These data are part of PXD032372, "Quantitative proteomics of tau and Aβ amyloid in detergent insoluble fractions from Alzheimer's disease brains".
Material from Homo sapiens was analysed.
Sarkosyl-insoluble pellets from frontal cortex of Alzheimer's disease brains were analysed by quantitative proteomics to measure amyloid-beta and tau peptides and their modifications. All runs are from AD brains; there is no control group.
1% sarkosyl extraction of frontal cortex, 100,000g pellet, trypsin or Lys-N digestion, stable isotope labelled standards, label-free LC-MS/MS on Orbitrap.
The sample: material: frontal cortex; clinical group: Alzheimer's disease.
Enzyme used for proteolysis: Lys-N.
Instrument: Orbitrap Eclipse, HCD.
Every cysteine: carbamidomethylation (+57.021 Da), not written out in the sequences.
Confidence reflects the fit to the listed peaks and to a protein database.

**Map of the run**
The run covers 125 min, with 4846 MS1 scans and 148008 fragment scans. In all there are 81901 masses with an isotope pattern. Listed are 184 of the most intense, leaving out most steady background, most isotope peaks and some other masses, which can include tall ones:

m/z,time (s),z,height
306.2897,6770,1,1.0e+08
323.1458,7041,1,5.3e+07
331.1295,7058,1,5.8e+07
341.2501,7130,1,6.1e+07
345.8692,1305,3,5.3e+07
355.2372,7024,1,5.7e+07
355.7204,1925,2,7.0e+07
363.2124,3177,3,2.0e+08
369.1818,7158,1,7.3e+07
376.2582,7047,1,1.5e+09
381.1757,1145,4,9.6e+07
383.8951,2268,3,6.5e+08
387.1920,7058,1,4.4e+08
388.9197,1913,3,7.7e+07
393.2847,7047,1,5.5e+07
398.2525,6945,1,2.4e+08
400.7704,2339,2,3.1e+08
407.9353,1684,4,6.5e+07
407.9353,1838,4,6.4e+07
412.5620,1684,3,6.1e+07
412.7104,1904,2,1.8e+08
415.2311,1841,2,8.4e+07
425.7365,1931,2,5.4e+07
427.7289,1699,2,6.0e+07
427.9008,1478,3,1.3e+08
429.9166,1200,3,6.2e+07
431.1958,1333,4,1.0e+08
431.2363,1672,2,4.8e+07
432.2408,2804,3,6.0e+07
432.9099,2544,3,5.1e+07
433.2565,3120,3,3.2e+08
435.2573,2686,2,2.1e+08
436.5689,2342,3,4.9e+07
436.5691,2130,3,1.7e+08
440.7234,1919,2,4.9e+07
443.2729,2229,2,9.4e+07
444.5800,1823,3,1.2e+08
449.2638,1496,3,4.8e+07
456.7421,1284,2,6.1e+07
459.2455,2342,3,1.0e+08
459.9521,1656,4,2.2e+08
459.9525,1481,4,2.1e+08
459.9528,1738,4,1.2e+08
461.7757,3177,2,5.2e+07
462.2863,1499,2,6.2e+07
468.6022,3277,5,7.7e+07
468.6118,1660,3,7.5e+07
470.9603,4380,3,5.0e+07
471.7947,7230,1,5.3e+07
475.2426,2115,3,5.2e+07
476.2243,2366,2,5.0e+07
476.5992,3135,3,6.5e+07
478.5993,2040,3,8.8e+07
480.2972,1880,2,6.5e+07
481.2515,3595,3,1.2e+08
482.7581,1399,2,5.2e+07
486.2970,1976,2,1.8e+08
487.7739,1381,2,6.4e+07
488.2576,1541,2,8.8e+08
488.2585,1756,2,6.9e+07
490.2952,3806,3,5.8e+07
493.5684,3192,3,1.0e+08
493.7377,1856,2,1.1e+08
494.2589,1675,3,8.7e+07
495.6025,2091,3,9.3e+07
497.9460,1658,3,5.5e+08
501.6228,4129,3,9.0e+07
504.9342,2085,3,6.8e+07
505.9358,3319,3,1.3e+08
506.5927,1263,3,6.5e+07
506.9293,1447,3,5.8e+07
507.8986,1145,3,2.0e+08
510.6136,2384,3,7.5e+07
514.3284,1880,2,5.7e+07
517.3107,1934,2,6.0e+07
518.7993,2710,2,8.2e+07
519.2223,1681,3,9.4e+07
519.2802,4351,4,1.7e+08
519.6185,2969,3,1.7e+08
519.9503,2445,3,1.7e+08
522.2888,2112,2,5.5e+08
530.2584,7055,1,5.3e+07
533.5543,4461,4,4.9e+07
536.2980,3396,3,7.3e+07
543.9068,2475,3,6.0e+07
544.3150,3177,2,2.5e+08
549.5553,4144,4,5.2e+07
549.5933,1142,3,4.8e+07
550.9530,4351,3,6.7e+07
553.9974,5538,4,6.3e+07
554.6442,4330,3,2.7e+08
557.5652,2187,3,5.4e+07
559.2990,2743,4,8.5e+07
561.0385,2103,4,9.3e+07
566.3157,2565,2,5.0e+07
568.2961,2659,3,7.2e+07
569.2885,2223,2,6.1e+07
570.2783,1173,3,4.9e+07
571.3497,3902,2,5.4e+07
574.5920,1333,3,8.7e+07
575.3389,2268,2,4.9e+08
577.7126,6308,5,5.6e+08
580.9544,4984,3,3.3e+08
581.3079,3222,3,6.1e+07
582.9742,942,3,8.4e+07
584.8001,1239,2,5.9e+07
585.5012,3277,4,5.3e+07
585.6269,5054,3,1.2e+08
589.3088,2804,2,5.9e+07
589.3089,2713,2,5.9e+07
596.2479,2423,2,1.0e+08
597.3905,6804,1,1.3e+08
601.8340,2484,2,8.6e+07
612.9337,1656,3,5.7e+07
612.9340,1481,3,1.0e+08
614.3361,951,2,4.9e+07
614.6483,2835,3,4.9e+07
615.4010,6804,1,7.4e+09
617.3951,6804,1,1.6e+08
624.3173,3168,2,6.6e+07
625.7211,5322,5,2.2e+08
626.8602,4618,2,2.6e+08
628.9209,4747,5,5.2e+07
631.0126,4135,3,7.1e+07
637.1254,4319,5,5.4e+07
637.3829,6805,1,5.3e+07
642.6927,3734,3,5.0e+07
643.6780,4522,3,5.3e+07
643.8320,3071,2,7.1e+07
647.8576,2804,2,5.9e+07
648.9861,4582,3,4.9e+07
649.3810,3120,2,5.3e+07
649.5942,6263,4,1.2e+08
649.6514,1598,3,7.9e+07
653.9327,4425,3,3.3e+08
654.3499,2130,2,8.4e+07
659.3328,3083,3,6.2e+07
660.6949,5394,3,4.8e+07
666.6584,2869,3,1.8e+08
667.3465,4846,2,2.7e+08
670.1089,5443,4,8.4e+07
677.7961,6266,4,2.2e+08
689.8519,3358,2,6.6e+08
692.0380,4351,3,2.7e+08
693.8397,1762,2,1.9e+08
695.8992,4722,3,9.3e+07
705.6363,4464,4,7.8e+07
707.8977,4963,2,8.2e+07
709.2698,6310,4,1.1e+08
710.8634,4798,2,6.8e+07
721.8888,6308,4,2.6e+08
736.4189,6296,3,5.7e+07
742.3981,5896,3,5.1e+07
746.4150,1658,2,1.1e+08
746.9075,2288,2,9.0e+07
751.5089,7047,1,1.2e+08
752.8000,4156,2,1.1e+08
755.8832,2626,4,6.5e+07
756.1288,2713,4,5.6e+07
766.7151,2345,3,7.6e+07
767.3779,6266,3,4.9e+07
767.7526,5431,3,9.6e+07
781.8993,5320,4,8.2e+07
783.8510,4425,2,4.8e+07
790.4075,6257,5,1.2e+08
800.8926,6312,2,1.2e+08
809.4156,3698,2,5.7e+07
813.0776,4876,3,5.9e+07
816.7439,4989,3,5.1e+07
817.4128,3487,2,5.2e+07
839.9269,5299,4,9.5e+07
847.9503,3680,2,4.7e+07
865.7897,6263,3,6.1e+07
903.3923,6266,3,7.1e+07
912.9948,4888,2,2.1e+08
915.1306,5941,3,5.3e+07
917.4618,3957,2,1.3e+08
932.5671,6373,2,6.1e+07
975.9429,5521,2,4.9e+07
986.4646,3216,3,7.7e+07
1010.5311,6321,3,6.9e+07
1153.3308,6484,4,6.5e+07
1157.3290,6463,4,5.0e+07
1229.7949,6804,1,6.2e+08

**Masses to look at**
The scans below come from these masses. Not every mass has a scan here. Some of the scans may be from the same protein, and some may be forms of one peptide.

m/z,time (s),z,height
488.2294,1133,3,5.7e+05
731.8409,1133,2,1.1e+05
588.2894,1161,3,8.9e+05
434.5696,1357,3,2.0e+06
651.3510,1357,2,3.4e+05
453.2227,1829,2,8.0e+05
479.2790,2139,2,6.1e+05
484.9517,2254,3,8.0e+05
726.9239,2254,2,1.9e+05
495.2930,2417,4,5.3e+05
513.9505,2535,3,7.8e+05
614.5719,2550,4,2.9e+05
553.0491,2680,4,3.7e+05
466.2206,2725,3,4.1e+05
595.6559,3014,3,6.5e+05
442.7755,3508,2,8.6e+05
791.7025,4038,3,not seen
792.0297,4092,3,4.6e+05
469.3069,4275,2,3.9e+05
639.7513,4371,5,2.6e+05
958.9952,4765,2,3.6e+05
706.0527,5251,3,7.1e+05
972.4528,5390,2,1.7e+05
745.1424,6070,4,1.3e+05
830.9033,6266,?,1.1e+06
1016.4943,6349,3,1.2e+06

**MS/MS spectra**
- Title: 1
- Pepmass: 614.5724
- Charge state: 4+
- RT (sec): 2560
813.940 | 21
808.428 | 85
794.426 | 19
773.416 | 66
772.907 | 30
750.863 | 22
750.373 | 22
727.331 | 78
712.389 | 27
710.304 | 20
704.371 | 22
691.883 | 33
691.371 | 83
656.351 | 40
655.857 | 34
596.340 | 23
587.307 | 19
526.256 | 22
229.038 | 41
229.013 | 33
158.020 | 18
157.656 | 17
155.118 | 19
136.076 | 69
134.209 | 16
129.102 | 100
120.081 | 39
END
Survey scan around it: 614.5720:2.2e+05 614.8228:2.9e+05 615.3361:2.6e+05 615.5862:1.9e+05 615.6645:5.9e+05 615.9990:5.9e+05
Candidates, best first:
- KKLNIARNEQDAYAINSYTRS, probability 90%
Fragment annotation: b2^2 = 129.102, Imm-Y = 136.076, y4 = 526.256, b11^2 = 655.857, b12^2 = 691.371, y6-17 = 710.304, y6 = 727.331, b13^2 = 772.907, b14^2 = 808.428

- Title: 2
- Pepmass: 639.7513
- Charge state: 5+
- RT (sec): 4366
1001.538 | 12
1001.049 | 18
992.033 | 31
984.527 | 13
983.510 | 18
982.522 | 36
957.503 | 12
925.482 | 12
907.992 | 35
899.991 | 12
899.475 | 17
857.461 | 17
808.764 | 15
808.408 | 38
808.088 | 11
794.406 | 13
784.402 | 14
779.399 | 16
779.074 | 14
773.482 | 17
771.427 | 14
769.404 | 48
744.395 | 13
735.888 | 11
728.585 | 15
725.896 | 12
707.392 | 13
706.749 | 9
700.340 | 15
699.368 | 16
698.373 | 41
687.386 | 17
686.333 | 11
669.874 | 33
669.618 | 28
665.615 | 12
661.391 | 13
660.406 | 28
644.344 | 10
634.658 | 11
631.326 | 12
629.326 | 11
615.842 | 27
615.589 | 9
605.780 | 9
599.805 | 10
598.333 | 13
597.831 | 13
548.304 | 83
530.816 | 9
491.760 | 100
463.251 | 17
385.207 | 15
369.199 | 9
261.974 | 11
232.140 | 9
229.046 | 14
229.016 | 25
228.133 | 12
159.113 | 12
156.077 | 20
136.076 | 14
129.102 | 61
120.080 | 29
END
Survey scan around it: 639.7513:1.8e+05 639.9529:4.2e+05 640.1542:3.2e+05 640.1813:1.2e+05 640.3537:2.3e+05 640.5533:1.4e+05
Candidates, best first:
- KVLTFALSEEVRPQDTVSVIGGVAGGSKHGR, probability 99%
Fragment annotation: Imm-F = 120.080, int IGG = 228.133, y2 = 232.140, y3 = 369.199, y8^2 = 385.207, y10^2 = 463.251, y11^2 = 491.760, y12^2 = 548.304, y13^2 = 597.831, y13^2 iso1 = 598.333, b6 = 660.406, b12^2 = 687.386, y7 = 698.373, y8 = 769.404, b7 = 773.482, y23^3 = 779.074, y24^3 = 808.088, b15^2 = 857.461, b16-17^2 = 899.475, b16^2 = 907.992, y10 = 925.482, b17^2 = 957.503, y11 = 982.522, b18-18^2 = 992.033, b18^2 = 1001.049

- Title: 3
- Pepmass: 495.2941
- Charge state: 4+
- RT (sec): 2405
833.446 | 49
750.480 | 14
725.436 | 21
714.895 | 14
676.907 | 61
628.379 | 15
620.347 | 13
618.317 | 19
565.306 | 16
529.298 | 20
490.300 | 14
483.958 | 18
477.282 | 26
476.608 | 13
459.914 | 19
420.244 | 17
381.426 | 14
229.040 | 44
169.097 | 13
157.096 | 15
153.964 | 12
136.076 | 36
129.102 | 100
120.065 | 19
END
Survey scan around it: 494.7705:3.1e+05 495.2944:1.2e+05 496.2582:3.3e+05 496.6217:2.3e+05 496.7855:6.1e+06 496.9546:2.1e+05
Candidates, best first:
- KGETLPPVGVNRNRIKVT, probability 60%
- something unlisted, probability 40%
Fragment annotation: y1 = 120.065, b2-17 = 169.097, y13^3 = 483.958, b5 = 529.298, y11^2 = 628.379, y12^2 = 676.907, y13^2 = 725.436

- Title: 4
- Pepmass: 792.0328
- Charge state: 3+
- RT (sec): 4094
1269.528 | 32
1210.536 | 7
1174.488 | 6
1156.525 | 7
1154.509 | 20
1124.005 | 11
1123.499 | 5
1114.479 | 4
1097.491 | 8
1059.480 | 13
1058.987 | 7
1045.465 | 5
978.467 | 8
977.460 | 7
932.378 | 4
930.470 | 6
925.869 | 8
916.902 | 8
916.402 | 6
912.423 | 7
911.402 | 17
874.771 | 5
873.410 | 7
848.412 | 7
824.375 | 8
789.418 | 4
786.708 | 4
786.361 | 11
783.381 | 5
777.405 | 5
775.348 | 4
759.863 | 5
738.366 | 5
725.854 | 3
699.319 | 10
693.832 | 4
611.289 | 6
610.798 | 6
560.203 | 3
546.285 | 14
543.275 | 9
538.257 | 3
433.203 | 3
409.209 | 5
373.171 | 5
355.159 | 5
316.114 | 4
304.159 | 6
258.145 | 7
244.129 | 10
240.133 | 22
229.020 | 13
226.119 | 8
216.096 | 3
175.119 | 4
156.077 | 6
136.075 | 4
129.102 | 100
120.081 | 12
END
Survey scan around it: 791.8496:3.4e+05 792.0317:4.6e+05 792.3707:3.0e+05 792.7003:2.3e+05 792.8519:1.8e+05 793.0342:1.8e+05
Candidates, best first:
- KEDAVSFAEKN(+0.98)GWSYDIEER, probability 99%
Fragment annotation: Imm-F = 120.081, Imm-Y = 136.075, y1 = 175.119, b2-18 = 240.133, int KN(+0.98) = 244.129, b2 = 258.145, y2 = 304.159, int EDA = 316.114, b3-18 = 355.159, b3 = 373.171, y3 = 433.203, b5 = 543.275, y4 = 546.285, b11^2 = 610.798, y11^2 = 699.319, prec-17^3 = 786.361, y6 = 824.375, b8 = 848.412, y7 = 911.402, y15^2 = 916.402, y15^2 iso1 = 916.902, b9 = 977.460, b9 iso1 = 978.467, y18^2 = 1058.987, y18^2 iso1 = 1059.480, y8 = 1097.491, y19-18^2 = 1114.479, y19^2 = 1123.499, y19^2 iso1 = 1124.005, y9 = 1154.509, y10 = 1269.528

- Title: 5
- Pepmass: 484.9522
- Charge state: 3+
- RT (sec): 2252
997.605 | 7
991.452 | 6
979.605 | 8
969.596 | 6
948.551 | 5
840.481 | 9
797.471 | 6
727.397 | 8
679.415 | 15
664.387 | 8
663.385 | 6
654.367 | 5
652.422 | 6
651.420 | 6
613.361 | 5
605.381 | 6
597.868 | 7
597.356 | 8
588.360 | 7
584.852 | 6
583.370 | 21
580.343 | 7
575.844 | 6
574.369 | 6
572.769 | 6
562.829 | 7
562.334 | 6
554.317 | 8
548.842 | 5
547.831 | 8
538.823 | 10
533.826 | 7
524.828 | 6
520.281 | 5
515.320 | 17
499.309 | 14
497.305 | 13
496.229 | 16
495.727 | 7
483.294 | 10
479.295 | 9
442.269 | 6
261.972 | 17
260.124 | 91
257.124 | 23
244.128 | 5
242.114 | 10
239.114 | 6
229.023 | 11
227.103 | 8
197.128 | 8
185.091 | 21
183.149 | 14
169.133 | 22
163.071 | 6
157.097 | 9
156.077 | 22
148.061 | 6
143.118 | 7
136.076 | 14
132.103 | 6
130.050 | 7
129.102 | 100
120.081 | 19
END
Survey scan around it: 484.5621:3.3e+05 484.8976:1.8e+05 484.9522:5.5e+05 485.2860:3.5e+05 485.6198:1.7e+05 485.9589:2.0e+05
Candidates, best first:
- KVVSTPGKTVPVPSG, probability 90%
Fragment annotation: y2 = 163.071, y3-18 = 242.114, y3 = 260.124, int PGKTV = 483.294, b5-18 = 497.305, b10^2 = 499.309, b5 = 515.320, b11-18^2 = 538.823, b11^2 = 547.831, int PGKTVP = 580.343, b12-18^2 = 588.360, b12^2 = 597.356, y14-17^2 = 654.367, b10-18 = 979.605, b10 = 997.605

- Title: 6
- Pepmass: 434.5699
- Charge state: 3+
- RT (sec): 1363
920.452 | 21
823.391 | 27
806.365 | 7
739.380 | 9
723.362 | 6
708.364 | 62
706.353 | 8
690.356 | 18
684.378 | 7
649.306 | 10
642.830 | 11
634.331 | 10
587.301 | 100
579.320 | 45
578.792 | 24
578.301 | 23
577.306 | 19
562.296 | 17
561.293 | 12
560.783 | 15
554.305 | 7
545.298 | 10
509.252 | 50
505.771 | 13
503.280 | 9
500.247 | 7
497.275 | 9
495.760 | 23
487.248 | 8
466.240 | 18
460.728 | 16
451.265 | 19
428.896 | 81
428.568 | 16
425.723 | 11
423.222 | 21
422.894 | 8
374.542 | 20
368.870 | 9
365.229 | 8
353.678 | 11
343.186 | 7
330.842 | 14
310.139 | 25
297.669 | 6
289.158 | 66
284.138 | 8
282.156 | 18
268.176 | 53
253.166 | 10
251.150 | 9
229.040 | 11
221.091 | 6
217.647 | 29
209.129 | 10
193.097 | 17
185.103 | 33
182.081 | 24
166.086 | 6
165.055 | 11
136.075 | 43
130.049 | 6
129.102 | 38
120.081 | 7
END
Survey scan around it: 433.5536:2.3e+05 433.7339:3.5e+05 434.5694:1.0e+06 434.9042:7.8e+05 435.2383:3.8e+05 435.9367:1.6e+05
Candidates, best first:
- KRPPDEQRLY, probability 99%
Fragment annotation: Imm-Y = 136.075, y1 = 182.081, b2-17 = 268.176, b5-17^2 = 289.158, b5^2 = 297.669, int PPD = 310.139, b6-17^2 = 353.678, b3-17 = 365.229, prec-18^3 = 428.568, prec-17^3 = 428.896, y3 = 451.265, y7^2 = 460.728, int RPPD = 466.240, b8-17^2 = 495.760, y8-18^2 = 500.247, y8^2 = 509.252, y4-17 = 562.296, b5-17 = 577.306, y9-18^2 = 578.301, y9-17^2 = 578.792, y4 = 579.320, y9^2 = 587.301, y5-18 = 690.356, b6-17 = 706.353, y5 = 708.364, y6-17 = 806.365, y6 = 823.391, y7 = 920.452

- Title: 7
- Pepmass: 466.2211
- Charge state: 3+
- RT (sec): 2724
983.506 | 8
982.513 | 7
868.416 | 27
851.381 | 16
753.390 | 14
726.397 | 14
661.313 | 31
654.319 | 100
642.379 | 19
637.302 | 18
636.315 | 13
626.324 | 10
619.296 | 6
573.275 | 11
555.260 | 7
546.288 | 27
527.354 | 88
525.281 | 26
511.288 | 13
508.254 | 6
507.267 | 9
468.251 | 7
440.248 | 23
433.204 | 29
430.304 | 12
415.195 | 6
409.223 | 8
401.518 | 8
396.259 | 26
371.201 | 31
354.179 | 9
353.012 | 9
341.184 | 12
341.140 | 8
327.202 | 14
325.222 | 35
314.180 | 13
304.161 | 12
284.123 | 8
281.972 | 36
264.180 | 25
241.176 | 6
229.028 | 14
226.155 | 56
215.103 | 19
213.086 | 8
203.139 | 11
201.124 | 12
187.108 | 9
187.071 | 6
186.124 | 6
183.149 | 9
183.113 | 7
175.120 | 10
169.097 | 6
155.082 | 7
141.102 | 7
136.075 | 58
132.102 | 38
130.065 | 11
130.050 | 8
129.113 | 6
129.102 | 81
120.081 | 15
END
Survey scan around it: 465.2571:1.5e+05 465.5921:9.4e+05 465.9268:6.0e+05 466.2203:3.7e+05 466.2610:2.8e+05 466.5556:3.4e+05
Relative to scan 4, this peptide measures about 977.44 Da lighter. The peaks in common include scan 4's y1, y2, y3 and y4.
Candidates, best first:
- KNGWSYDIEER, probability 99%
Fragment annotation: Imm-R = 129.113, Imm-Y = 136.075, y1 = 175.120, y2 = 304.161, y3-18 = 415.195, y3 = 433.204, y4 = 546.288, b5-18 = 555.260, b5 = 573.275, y5 = 661.313, b7 = 851.381
Likely interfering peptide: KGQGPGEVDPKVAL (3+), giving y1 = 132.102, b2 = 186.124, y2 = 203.139, b3 = 314.180, b4 = 371.201, y4 = 430.304, b6 = 525.281, y5 = 527.354, y6 = 642.379, b7 = 654.319, b8 = 753.390, b9 = 868.416

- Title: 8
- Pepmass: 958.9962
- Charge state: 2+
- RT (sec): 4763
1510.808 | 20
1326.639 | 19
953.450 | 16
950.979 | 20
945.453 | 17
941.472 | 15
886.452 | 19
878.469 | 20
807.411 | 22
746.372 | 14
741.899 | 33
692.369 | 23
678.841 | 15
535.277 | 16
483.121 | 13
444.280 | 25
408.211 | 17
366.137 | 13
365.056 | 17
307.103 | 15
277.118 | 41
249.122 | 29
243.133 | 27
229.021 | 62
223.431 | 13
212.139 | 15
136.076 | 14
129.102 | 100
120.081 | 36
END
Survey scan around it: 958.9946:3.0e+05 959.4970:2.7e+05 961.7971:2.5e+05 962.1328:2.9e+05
Candidates, best first:
- KTTIFTDAKESSTVFEL, probability 90%
Fragment annotation: Imm-F = 120.081, b2-18 = 212.139, y2-18 = 243.133, y3 = 408.211, b4 = 444.280, y12 = 1326.639

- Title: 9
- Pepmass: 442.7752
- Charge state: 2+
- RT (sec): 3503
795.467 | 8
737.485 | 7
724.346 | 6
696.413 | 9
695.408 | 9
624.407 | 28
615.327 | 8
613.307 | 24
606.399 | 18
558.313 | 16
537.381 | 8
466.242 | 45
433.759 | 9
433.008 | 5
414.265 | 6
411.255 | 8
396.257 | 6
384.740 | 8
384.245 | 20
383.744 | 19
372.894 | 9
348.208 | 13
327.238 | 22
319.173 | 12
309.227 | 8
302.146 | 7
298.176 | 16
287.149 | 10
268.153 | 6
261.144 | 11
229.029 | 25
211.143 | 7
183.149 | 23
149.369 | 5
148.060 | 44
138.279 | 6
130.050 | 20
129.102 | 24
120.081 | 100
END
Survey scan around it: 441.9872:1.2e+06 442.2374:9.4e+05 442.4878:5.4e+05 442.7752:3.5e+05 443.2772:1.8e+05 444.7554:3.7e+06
Candidates, best first:
- KVVPLSLE, probability 99%
Fragment annotation: y1-18 = 130.050, y1 = 148.060, b2-17 = 211.143, y2 = 261.144, int PLS = 298.176, b3-18 = 309.227, b3 = 327.238, y5 = 558.313, b6-18 = 606.399, b6 = 624.407, b7 = 737.485

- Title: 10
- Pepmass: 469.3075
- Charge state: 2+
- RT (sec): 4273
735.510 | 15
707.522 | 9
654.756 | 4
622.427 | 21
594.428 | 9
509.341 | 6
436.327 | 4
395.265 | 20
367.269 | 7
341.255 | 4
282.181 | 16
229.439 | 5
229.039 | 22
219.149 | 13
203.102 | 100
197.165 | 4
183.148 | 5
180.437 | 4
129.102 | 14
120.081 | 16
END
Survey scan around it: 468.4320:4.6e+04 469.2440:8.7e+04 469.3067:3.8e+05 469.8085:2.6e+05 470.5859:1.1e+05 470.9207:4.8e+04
Candidates, best first:
- KVLPALLPS, probability 99%
Fragment annotation: y2 = 203.102, int LPA = 282.181, b3 = 341.255, int LPAL = 395.265, b5 = 509.341, a6 = 594.428, b6 = 622.427, b7 = 735.510

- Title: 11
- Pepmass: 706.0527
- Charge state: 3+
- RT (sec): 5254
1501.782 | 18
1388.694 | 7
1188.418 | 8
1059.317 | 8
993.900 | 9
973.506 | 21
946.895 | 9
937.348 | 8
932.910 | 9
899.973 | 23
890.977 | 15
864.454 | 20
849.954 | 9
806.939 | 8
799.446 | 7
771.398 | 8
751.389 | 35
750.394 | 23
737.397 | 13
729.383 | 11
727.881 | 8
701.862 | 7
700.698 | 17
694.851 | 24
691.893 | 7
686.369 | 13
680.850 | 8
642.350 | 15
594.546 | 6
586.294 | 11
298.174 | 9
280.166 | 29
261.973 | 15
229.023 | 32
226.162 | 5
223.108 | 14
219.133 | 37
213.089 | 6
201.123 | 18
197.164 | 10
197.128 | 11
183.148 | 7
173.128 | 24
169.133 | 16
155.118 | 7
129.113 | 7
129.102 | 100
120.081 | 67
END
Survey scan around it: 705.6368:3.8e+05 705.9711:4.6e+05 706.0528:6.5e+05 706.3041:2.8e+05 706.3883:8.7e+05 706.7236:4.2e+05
Candidates, best first:
- KAAWEAGKFGNEVIPVTVTV, probability 90%
Fragment annotation: Imm-F = 120.081, y2-18 = 201.123, y2 = 219.133, int PVT-18 = 280.166, int PVT = 298.174, b5 = 586.294, b13^2 = 694.851, b14^2 = 751.389, b17-18^2 = 890.977, b17^2 = 899.973, b13 = 1388.694, b14 = 1501.782

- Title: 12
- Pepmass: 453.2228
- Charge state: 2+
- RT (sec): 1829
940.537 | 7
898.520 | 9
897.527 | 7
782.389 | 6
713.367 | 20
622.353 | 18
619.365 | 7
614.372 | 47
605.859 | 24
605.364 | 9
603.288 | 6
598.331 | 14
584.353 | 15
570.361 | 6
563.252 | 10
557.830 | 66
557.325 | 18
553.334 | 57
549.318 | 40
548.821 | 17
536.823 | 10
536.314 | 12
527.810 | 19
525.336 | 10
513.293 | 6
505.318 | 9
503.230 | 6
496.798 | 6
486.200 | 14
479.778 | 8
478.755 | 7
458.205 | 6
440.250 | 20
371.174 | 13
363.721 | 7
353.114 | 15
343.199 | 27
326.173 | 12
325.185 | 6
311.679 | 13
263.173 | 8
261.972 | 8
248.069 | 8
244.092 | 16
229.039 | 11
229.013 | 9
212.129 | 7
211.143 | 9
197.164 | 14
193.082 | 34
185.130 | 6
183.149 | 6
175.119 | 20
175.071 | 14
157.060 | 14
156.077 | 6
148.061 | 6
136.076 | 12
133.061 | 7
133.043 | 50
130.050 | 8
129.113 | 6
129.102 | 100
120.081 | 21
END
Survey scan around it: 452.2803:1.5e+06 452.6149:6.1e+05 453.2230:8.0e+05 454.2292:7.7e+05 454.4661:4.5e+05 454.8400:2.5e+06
Candidates, best first:
- KVDPLCSS, probability 99%
Fragment annotation: Imm-C(cam) = 133.043, y2-18 = 175.071, y2 = 193.082, b2-17 = 211.143, b3-18 = 325.185, b3-17 = 326.173, b3 = 343.199, y3 = 353.114, int PLC = 371.174, b4 = 440.250, int PLCS = 458.205, int DPLC = 486.200, b5-17 = 536.314, b5 = 553.334, y5 = 563.252, b6 = 713.367, b7-18 = 782.389

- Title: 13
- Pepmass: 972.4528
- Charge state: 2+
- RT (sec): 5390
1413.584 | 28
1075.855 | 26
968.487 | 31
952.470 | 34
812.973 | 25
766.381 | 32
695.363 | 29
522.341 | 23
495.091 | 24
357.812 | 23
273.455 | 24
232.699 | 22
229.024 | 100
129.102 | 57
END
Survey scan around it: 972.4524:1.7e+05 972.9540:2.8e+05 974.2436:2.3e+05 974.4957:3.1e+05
Candidates, best first:
- KYQFQAWGECDLNTAL, probability 90%
Fragment annotation: b5 = 695.363, b6 = 766.381, b7 = 952.470, b11 = 1413.584

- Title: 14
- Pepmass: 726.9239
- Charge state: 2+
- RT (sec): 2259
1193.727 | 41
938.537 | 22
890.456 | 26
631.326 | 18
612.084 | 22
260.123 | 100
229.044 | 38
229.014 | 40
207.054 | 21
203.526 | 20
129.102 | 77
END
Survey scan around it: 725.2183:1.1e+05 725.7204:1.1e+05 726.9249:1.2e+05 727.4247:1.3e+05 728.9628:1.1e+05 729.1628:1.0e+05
Candidates, best first:
- KVVSTPGKTVPVPSG, probability 60%
- something unlisted, probability 40%
Fragment annotation: y3 = 260.123, y10 = 938.537, b12 = 1193.727

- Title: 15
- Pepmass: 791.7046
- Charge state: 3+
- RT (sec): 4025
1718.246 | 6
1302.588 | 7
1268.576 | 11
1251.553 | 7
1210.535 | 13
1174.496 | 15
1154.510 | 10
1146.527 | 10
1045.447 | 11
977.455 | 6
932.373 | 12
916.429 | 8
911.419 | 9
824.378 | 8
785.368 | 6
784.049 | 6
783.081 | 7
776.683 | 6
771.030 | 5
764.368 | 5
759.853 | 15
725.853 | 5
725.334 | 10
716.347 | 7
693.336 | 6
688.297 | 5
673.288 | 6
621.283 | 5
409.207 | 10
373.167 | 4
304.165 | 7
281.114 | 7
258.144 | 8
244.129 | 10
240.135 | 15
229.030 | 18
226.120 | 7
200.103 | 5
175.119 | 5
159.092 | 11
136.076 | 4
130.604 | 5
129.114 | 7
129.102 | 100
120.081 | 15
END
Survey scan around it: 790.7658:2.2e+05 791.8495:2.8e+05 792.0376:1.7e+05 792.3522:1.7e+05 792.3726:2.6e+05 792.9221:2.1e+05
Against scan 4, the neutral mass is about 0.98 Da lighter. Shared peaks include scan 4's b2, b3, b9, y1, y2, y6, y7 and y9.
Candidates, best first:
- KEDAVSFAEKNGWSYDIEER, probability 90%
Fragment annotation: Imm-F = 120.081, Imm-R = 129.114, Imm-Y = 136.076, Imm-W = 159.092, y1 = 175.119, b2-18 = 240.135, b2 = 258.144, y2 = 304.165, b3 = 373.167, y6 = 824.378, y7 = 911.419, b9 = 977.455, y9 = 1154.510, y10 = 1268.576

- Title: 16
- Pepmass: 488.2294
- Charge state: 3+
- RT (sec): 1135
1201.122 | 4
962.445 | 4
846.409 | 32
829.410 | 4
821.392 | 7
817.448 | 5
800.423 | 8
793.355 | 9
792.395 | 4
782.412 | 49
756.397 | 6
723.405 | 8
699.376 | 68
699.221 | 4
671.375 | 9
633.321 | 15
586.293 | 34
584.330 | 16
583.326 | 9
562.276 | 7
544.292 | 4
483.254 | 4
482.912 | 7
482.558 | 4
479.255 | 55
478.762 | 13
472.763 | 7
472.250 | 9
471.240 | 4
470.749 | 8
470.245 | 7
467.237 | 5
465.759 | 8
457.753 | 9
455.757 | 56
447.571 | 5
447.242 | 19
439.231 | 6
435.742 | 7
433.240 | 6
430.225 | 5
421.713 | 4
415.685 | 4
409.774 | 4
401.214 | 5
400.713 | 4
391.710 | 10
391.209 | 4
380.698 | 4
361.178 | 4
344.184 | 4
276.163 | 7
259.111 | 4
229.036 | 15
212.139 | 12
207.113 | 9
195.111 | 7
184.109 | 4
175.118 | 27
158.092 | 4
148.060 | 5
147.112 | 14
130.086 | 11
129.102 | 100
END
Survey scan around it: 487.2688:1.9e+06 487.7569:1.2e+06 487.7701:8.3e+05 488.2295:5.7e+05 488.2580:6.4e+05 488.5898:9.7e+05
Candidates, best first:
- KIHM(+15.99)GSCAENTAK, probability 90%
Fragment annotation: y1-18 = 129.102, y1-17 = 130.086, y1 = 147.112, b7^2 = 415.685, y4 = 433.240, prec-17^3 = 482.558, y5 = 562.276, y6 = 633.321, y7 = 793.355

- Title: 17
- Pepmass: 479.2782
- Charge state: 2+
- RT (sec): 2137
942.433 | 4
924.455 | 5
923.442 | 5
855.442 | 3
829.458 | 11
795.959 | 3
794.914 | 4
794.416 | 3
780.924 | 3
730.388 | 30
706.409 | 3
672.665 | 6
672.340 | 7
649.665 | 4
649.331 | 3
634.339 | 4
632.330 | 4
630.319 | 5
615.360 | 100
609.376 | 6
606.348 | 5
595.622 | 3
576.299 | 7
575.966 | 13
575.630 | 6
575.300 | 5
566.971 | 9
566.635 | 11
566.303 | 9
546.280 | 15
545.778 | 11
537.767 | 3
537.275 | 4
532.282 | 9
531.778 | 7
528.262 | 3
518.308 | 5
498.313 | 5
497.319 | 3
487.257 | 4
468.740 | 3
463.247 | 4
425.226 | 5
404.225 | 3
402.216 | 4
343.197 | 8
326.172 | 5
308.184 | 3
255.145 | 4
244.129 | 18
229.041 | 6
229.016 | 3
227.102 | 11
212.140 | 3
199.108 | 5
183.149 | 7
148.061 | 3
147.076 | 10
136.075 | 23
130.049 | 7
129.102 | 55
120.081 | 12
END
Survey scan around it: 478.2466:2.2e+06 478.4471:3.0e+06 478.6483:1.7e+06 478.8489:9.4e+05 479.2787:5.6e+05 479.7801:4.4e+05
Candidates, best first:
- KVDPVFPR, probability 99%
Fragment annotation: Imm-F = 120.081, y2-17 = 255.145, y5^2 = 308.184, b3-17 = 326.172, b3 = 343.197, y3-17 = 402.216, y4 = 518.308, y5 = 615.360, y6 = 730.388, y7 = 829.458

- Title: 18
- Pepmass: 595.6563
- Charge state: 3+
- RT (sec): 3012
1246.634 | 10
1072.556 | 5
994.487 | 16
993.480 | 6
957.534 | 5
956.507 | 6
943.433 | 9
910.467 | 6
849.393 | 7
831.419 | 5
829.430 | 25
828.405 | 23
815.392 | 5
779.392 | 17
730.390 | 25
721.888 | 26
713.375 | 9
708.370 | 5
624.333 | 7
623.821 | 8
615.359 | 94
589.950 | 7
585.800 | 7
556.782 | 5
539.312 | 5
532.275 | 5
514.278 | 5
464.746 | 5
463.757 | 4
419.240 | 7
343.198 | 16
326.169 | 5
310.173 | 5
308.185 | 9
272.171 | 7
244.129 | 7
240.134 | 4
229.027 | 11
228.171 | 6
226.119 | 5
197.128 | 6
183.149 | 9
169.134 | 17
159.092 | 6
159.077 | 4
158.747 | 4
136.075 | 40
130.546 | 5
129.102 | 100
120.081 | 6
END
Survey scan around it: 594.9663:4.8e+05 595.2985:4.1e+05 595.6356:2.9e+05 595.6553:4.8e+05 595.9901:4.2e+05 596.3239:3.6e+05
Against scan 17, the neutral mass is about 827.41 Da heavier. Shared peaks include that scan's b3, y5, y5^2 and y6.
Candidates, best first:
- KVDPVSSDKVDPVFPR, probability 99%
Fragment annotation: Imm-F = 120.081, int PV-28 = 169.134, int PV = 197.128, b2 = 228.171, int DK = 244.129, y2 = 272.171, y5^2 = 308.185, b3-17 = 326.169, b3 = 343.198, y3 = 419.240, b5 = 539.312, b11^2 = 585.800, y5 = 615.359, y11^2 = 623.821, b7 = 713.375, y13^2 = 721.888, y6 = 730.390, y14^2 = 779.392, b8 = 828.405, b9 = 956.507, y8 = 957.534, y11 = 1246.634

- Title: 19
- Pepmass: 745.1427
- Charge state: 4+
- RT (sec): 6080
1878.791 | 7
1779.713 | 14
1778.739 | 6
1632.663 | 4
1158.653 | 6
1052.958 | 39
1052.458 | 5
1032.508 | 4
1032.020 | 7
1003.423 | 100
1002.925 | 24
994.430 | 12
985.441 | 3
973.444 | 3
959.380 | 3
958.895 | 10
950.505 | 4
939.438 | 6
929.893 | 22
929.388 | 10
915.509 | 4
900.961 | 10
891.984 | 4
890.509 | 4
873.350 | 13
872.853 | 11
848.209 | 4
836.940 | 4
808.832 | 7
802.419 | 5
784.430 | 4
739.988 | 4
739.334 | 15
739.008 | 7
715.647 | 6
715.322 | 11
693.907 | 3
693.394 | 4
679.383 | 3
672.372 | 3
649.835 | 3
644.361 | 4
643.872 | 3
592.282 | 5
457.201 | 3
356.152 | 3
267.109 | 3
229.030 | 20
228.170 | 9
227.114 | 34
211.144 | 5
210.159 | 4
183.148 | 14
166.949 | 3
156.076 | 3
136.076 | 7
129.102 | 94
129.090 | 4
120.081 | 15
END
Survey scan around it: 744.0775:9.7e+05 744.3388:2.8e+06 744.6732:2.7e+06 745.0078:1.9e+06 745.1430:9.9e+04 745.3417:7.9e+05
Candidates, best first:
- KQMGFPLIYVEAEQVEDDRLLRLSQ, probability 90%
Fragment annotation: b2-18^2 = 120.081, Imm-Y = 136.076, b5 = 592.282, y11^2 = 672.372, b7-18 = 784.430, b7 = 802.419, y15^2 = 900.961, b8 = 915.509, y16^2 = 950.505, y17^2 = 1032.020

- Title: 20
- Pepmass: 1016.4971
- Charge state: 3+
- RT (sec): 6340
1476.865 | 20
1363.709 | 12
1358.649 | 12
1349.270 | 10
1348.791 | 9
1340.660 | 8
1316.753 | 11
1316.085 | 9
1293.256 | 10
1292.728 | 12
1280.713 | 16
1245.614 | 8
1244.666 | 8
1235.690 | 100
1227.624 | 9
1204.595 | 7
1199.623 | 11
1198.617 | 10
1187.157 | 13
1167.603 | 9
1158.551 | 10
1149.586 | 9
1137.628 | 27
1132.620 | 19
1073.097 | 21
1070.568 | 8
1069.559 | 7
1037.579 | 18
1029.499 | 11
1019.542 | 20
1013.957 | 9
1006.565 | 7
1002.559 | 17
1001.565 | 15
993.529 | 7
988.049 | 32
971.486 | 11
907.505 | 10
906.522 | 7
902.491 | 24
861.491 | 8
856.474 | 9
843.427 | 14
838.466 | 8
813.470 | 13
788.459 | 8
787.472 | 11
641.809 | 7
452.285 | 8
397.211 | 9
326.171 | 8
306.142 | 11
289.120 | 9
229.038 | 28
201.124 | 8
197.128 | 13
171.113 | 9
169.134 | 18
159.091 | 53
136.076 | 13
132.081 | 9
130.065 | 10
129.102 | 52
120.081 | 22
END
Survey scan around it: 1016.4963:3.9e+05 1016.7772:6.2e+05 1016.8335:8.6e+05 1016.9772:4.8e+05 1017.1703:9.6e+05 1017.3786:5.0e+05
Candidates, best first:
- KNAATEDLWESLENASGKPIAAVMNTWT, probability 60%
- something unlisted, probability 40%
Fragment annotation: Imm-W = 159.091, y2 = 306.142, b8 = 843.427, b9 = 1029.499, b10 = 1158.551, b23^2 = 1198.617, b12-18 = 1340.660, b12 = 1358.649

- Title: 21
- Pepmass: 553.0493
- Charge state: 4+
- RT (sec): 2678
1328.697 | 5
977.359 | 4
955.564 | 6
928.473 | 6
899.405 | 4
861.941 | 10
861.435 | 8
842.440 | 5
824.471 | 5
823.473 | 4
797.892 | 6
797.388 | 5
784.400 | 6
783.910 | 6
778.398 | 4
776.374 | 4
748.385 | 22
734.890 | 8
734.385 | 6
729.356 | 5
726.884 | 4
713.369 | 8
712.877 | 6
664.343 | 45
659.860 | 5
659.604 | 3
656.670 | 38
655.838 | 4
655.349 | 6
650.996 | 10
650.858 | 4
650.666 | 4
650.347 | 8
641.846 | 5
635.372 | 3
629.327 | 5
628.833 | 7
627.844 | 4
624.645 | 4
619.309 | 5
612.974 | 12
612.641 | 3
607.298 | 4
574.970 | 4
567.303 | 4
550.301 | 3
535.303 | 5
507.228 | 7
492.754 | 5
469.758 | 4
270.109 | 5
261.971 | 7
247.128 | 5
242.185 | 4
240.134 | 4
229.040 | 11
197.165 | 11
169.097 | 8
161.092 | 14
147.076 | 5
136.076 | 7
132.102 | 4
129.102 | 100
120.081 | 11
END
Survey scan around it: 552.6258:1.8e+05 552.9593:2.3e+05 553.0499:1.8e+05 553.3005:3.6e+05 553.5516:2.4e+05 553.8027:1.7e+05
Candidates, best first:
- KIPGDKCQGGVNPVREVKDL, probability 90%
Fragment annotation: y1 = 132.102, b2 = 242.185, y2 = 247.128, b9^2 = 492.754, y9^2 = 535.303, b12-17^2 = 619.309, y12^2 = 641.846, y18^3 = 656.670, y8 = 955.564

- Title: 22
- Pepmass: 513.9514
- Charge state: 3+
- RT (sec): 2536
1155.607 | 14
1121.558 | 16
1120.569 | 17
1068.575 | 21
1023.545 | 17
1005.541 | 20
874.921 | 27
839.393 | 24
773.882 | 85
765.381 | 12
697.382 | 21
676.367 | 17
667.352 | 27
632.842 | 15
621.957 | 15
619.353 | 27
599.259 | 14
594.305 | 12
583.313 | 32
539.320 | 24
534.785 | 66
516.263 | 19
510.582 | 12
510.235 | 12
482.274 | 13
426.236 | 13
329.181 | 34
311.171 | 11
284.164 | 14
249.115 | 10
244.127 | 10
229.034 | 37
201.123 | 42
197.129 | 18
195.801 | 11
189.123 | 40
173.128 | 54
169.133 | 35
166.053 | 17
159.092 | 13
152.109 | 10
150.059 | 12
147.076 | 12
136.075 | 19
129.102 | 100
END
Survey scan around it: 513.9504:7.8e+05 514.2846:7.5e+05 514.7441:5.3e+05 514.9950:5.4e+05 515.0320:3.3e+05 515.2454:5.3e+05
Candidates, best first:
- KAEPLASGKGEPVSLG, probability 99%
Fragment annotation: y2 = 189.123, b3-18 = 311.171, b3 = 329.181, b4 = 426.236, b11^2 = 534.785, b5 = 539.320, b12^2 = 583.313, b13^2 = 632.842, b14-18^2 = 667.352, b14^2 = 676.367, b7 = 697.382, b11 = 1068.575

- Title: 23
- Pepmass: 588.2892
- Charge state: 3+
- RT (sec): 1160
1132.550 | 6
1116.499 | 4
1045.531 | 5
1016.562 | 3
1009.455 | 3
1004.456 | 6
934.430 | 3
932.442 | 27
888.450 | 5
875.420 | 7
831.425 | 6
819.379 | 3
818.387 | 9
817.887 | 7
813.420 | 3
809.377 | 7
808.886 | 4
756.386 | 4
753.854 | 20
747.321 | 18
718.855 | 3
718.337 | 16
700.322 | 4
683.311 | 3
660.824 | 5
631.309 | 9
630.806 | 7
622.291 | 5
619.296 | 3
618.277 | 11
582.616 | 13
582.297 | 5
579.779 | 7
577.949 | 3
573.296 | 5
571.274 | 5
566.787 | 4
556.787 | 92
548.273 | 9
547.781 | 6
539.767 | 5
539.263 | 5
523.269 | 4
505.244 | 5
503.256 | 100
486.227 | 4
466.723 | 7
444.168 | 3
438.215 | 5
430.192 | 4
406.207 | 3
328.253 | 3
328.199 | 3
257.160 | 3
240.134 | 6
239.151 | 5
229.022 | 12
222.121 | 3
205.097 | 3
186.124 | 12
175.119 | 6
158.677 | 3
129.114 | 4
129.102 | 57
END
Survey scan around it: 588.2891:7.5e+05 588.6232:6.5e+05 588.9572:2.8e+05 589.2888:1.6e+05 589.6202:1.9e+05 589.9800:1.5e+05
Candidates, best first:
- KQADSTSIGKEDPGSSR, probability 99%
Fragment annotation: Imm-R = 129.114, y1 = 175.119, int GK = 186.124, b2-18 = 239.151, b2-17 = 240.134, b2 = 257.160, b3 = 328.199, y4 = 406.207, int GKED = 430.192, y8^2 = 438.215, y9^2 = 466.723, y5-17 = 486.227, y5 = 503.256, y10^2 = 523.269, y11^2 = 566.787, b11^2 = 573.296, prec-18^3 = 582.297, prec-17^3 = 582.616, y6 = 618.277, b12-17^2 = 622.291, b12^2 = 630.806, b6 = 631.309, y13^2 = 660.824, b7-18 = 700.322, b7 = 718.337, y7 = 747.321, y15^2 = 753.854, y16-18^2 = 808.886, y16-17^2 = 809.377, b8-18 = 813.420, y16^2 = 817.887, y16^2 iso1 = 818.387, b8 = 831.425, y8 = 875.420, b9 = 888.450, y9 = 932.442, y10 = 1045.531, y11 = 1132.550

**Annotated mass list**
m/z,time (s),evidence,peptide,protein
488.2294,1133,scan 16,KIHM(+15.99)GSCAENTAK,ACAT1
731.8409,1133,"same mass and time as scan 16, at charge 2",KIHM(+15.99)GSCAENTAK,ACAT1
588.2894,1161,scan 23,KQADSTSIGKEDPGSSR,GPRIN1
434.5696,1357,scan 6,KRPPDEQRLY,ELOB
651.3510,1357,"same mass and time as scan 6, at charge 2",KRPPDEQRLY,ELOB
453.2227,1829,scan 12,KVDPLCSS,GPRIN1
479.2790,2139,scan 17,KVDPVFPR,GPRIN1
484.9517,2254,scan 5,KVVSTPGKTVPVPSG,GPRIN1
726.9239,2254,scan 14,KVVSTPGKTVPVPSG (uncertain),"GPRIN1, if the peptide is right"
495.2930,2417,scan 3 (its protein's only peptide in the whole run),KGETLPPVGVNRNRIKVT (uncertain),"ACOT1 (or a close relative), if the peptide is right (rests on one peptide)"
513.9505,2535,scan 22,KAEPLASGKGEPVSLG,GPRIN1
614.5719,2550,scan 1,KKLNIARNEQDAYAINSYTRS,ACAT1
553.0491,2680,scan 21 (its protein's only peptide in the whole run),KIPGDKCQGGVNPVREVKDL,SORT1 (rests on one peptide)
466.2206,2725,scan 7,KNGWSYDIEER,NDUFS4
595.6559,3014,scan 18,KVDPVSSDKVDPVFPR,GPRIN1
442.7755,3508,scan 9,KVVPLSLE,GPRIN1
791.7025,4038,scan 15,KEDAVSFAEKNGWSYDIEER,NDUFS4
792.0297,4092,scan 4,KEDAVSFAEKN(+0.98)GWSYDIEER,NDUFS4
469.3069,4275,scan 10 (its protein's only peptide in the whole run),KVLPALLPS,FAH (rests on one peptide)
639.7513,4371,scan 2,KVLTFALSEEVRPQDTVSVIGGVAGGSKHGR,NPEPPS
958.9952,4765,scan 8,KTTIFTDAKESSTVFEL,ELOB
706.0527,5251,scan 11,KAAWEAGKFGNEVIPVTVTV,ACAT1
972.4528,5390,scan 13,KYQFQAWGECDLNTAL,PTN
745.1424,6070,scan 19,KQMGFPLIYVEAEQVEDDRLLRLSQ,NPEPPS
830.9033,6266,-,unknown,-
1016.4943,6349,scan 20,KNAATEDLWESLENASGKPIAAVMNTWT (uncertain),"NPEPPS, if the peptide is right"

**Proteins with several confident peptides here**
- Scans 1, 11 and 16: 3 peptides of Acetyl-CoA acetyltransferase, mitochondrial (ACAT1, P24752). These scans cover residues 190-242 of its 427 residues.
- Scans 2 and 19: 2 peptides of Puromycin-sensitive aminopeptidase (NPEPPS, P55786). These scans cover residues 499-523 and 794-824 of its 919 residues. Scan 20 may belong here too.
- Scans 4, 7 and 15: 2 peptides of NADH dehydrogenase [ubiquinone] iron-sulfur protein 4, mitochondrial (NDUFS4, O43181). These scans cover residues 131-150 of its 175 residues.
- Scans 5, 9, 12, 17, 18, 22 and 23: 7 peptides of G protein-regulated inducer of neurite outgrowth 1 (GPRIN1, Q7Z2K8). These scans cover residues 159-175, 216-223, 240-255, 574-588, 677-692 and 709-716 of its 1008 residues. Scan 14 may belong here too.
- Scans 6 and 8: 2 peptides of Elongin-B (ELOB, Q15370). These scans cover residues 11-27 and 36-45 of its 118 residues.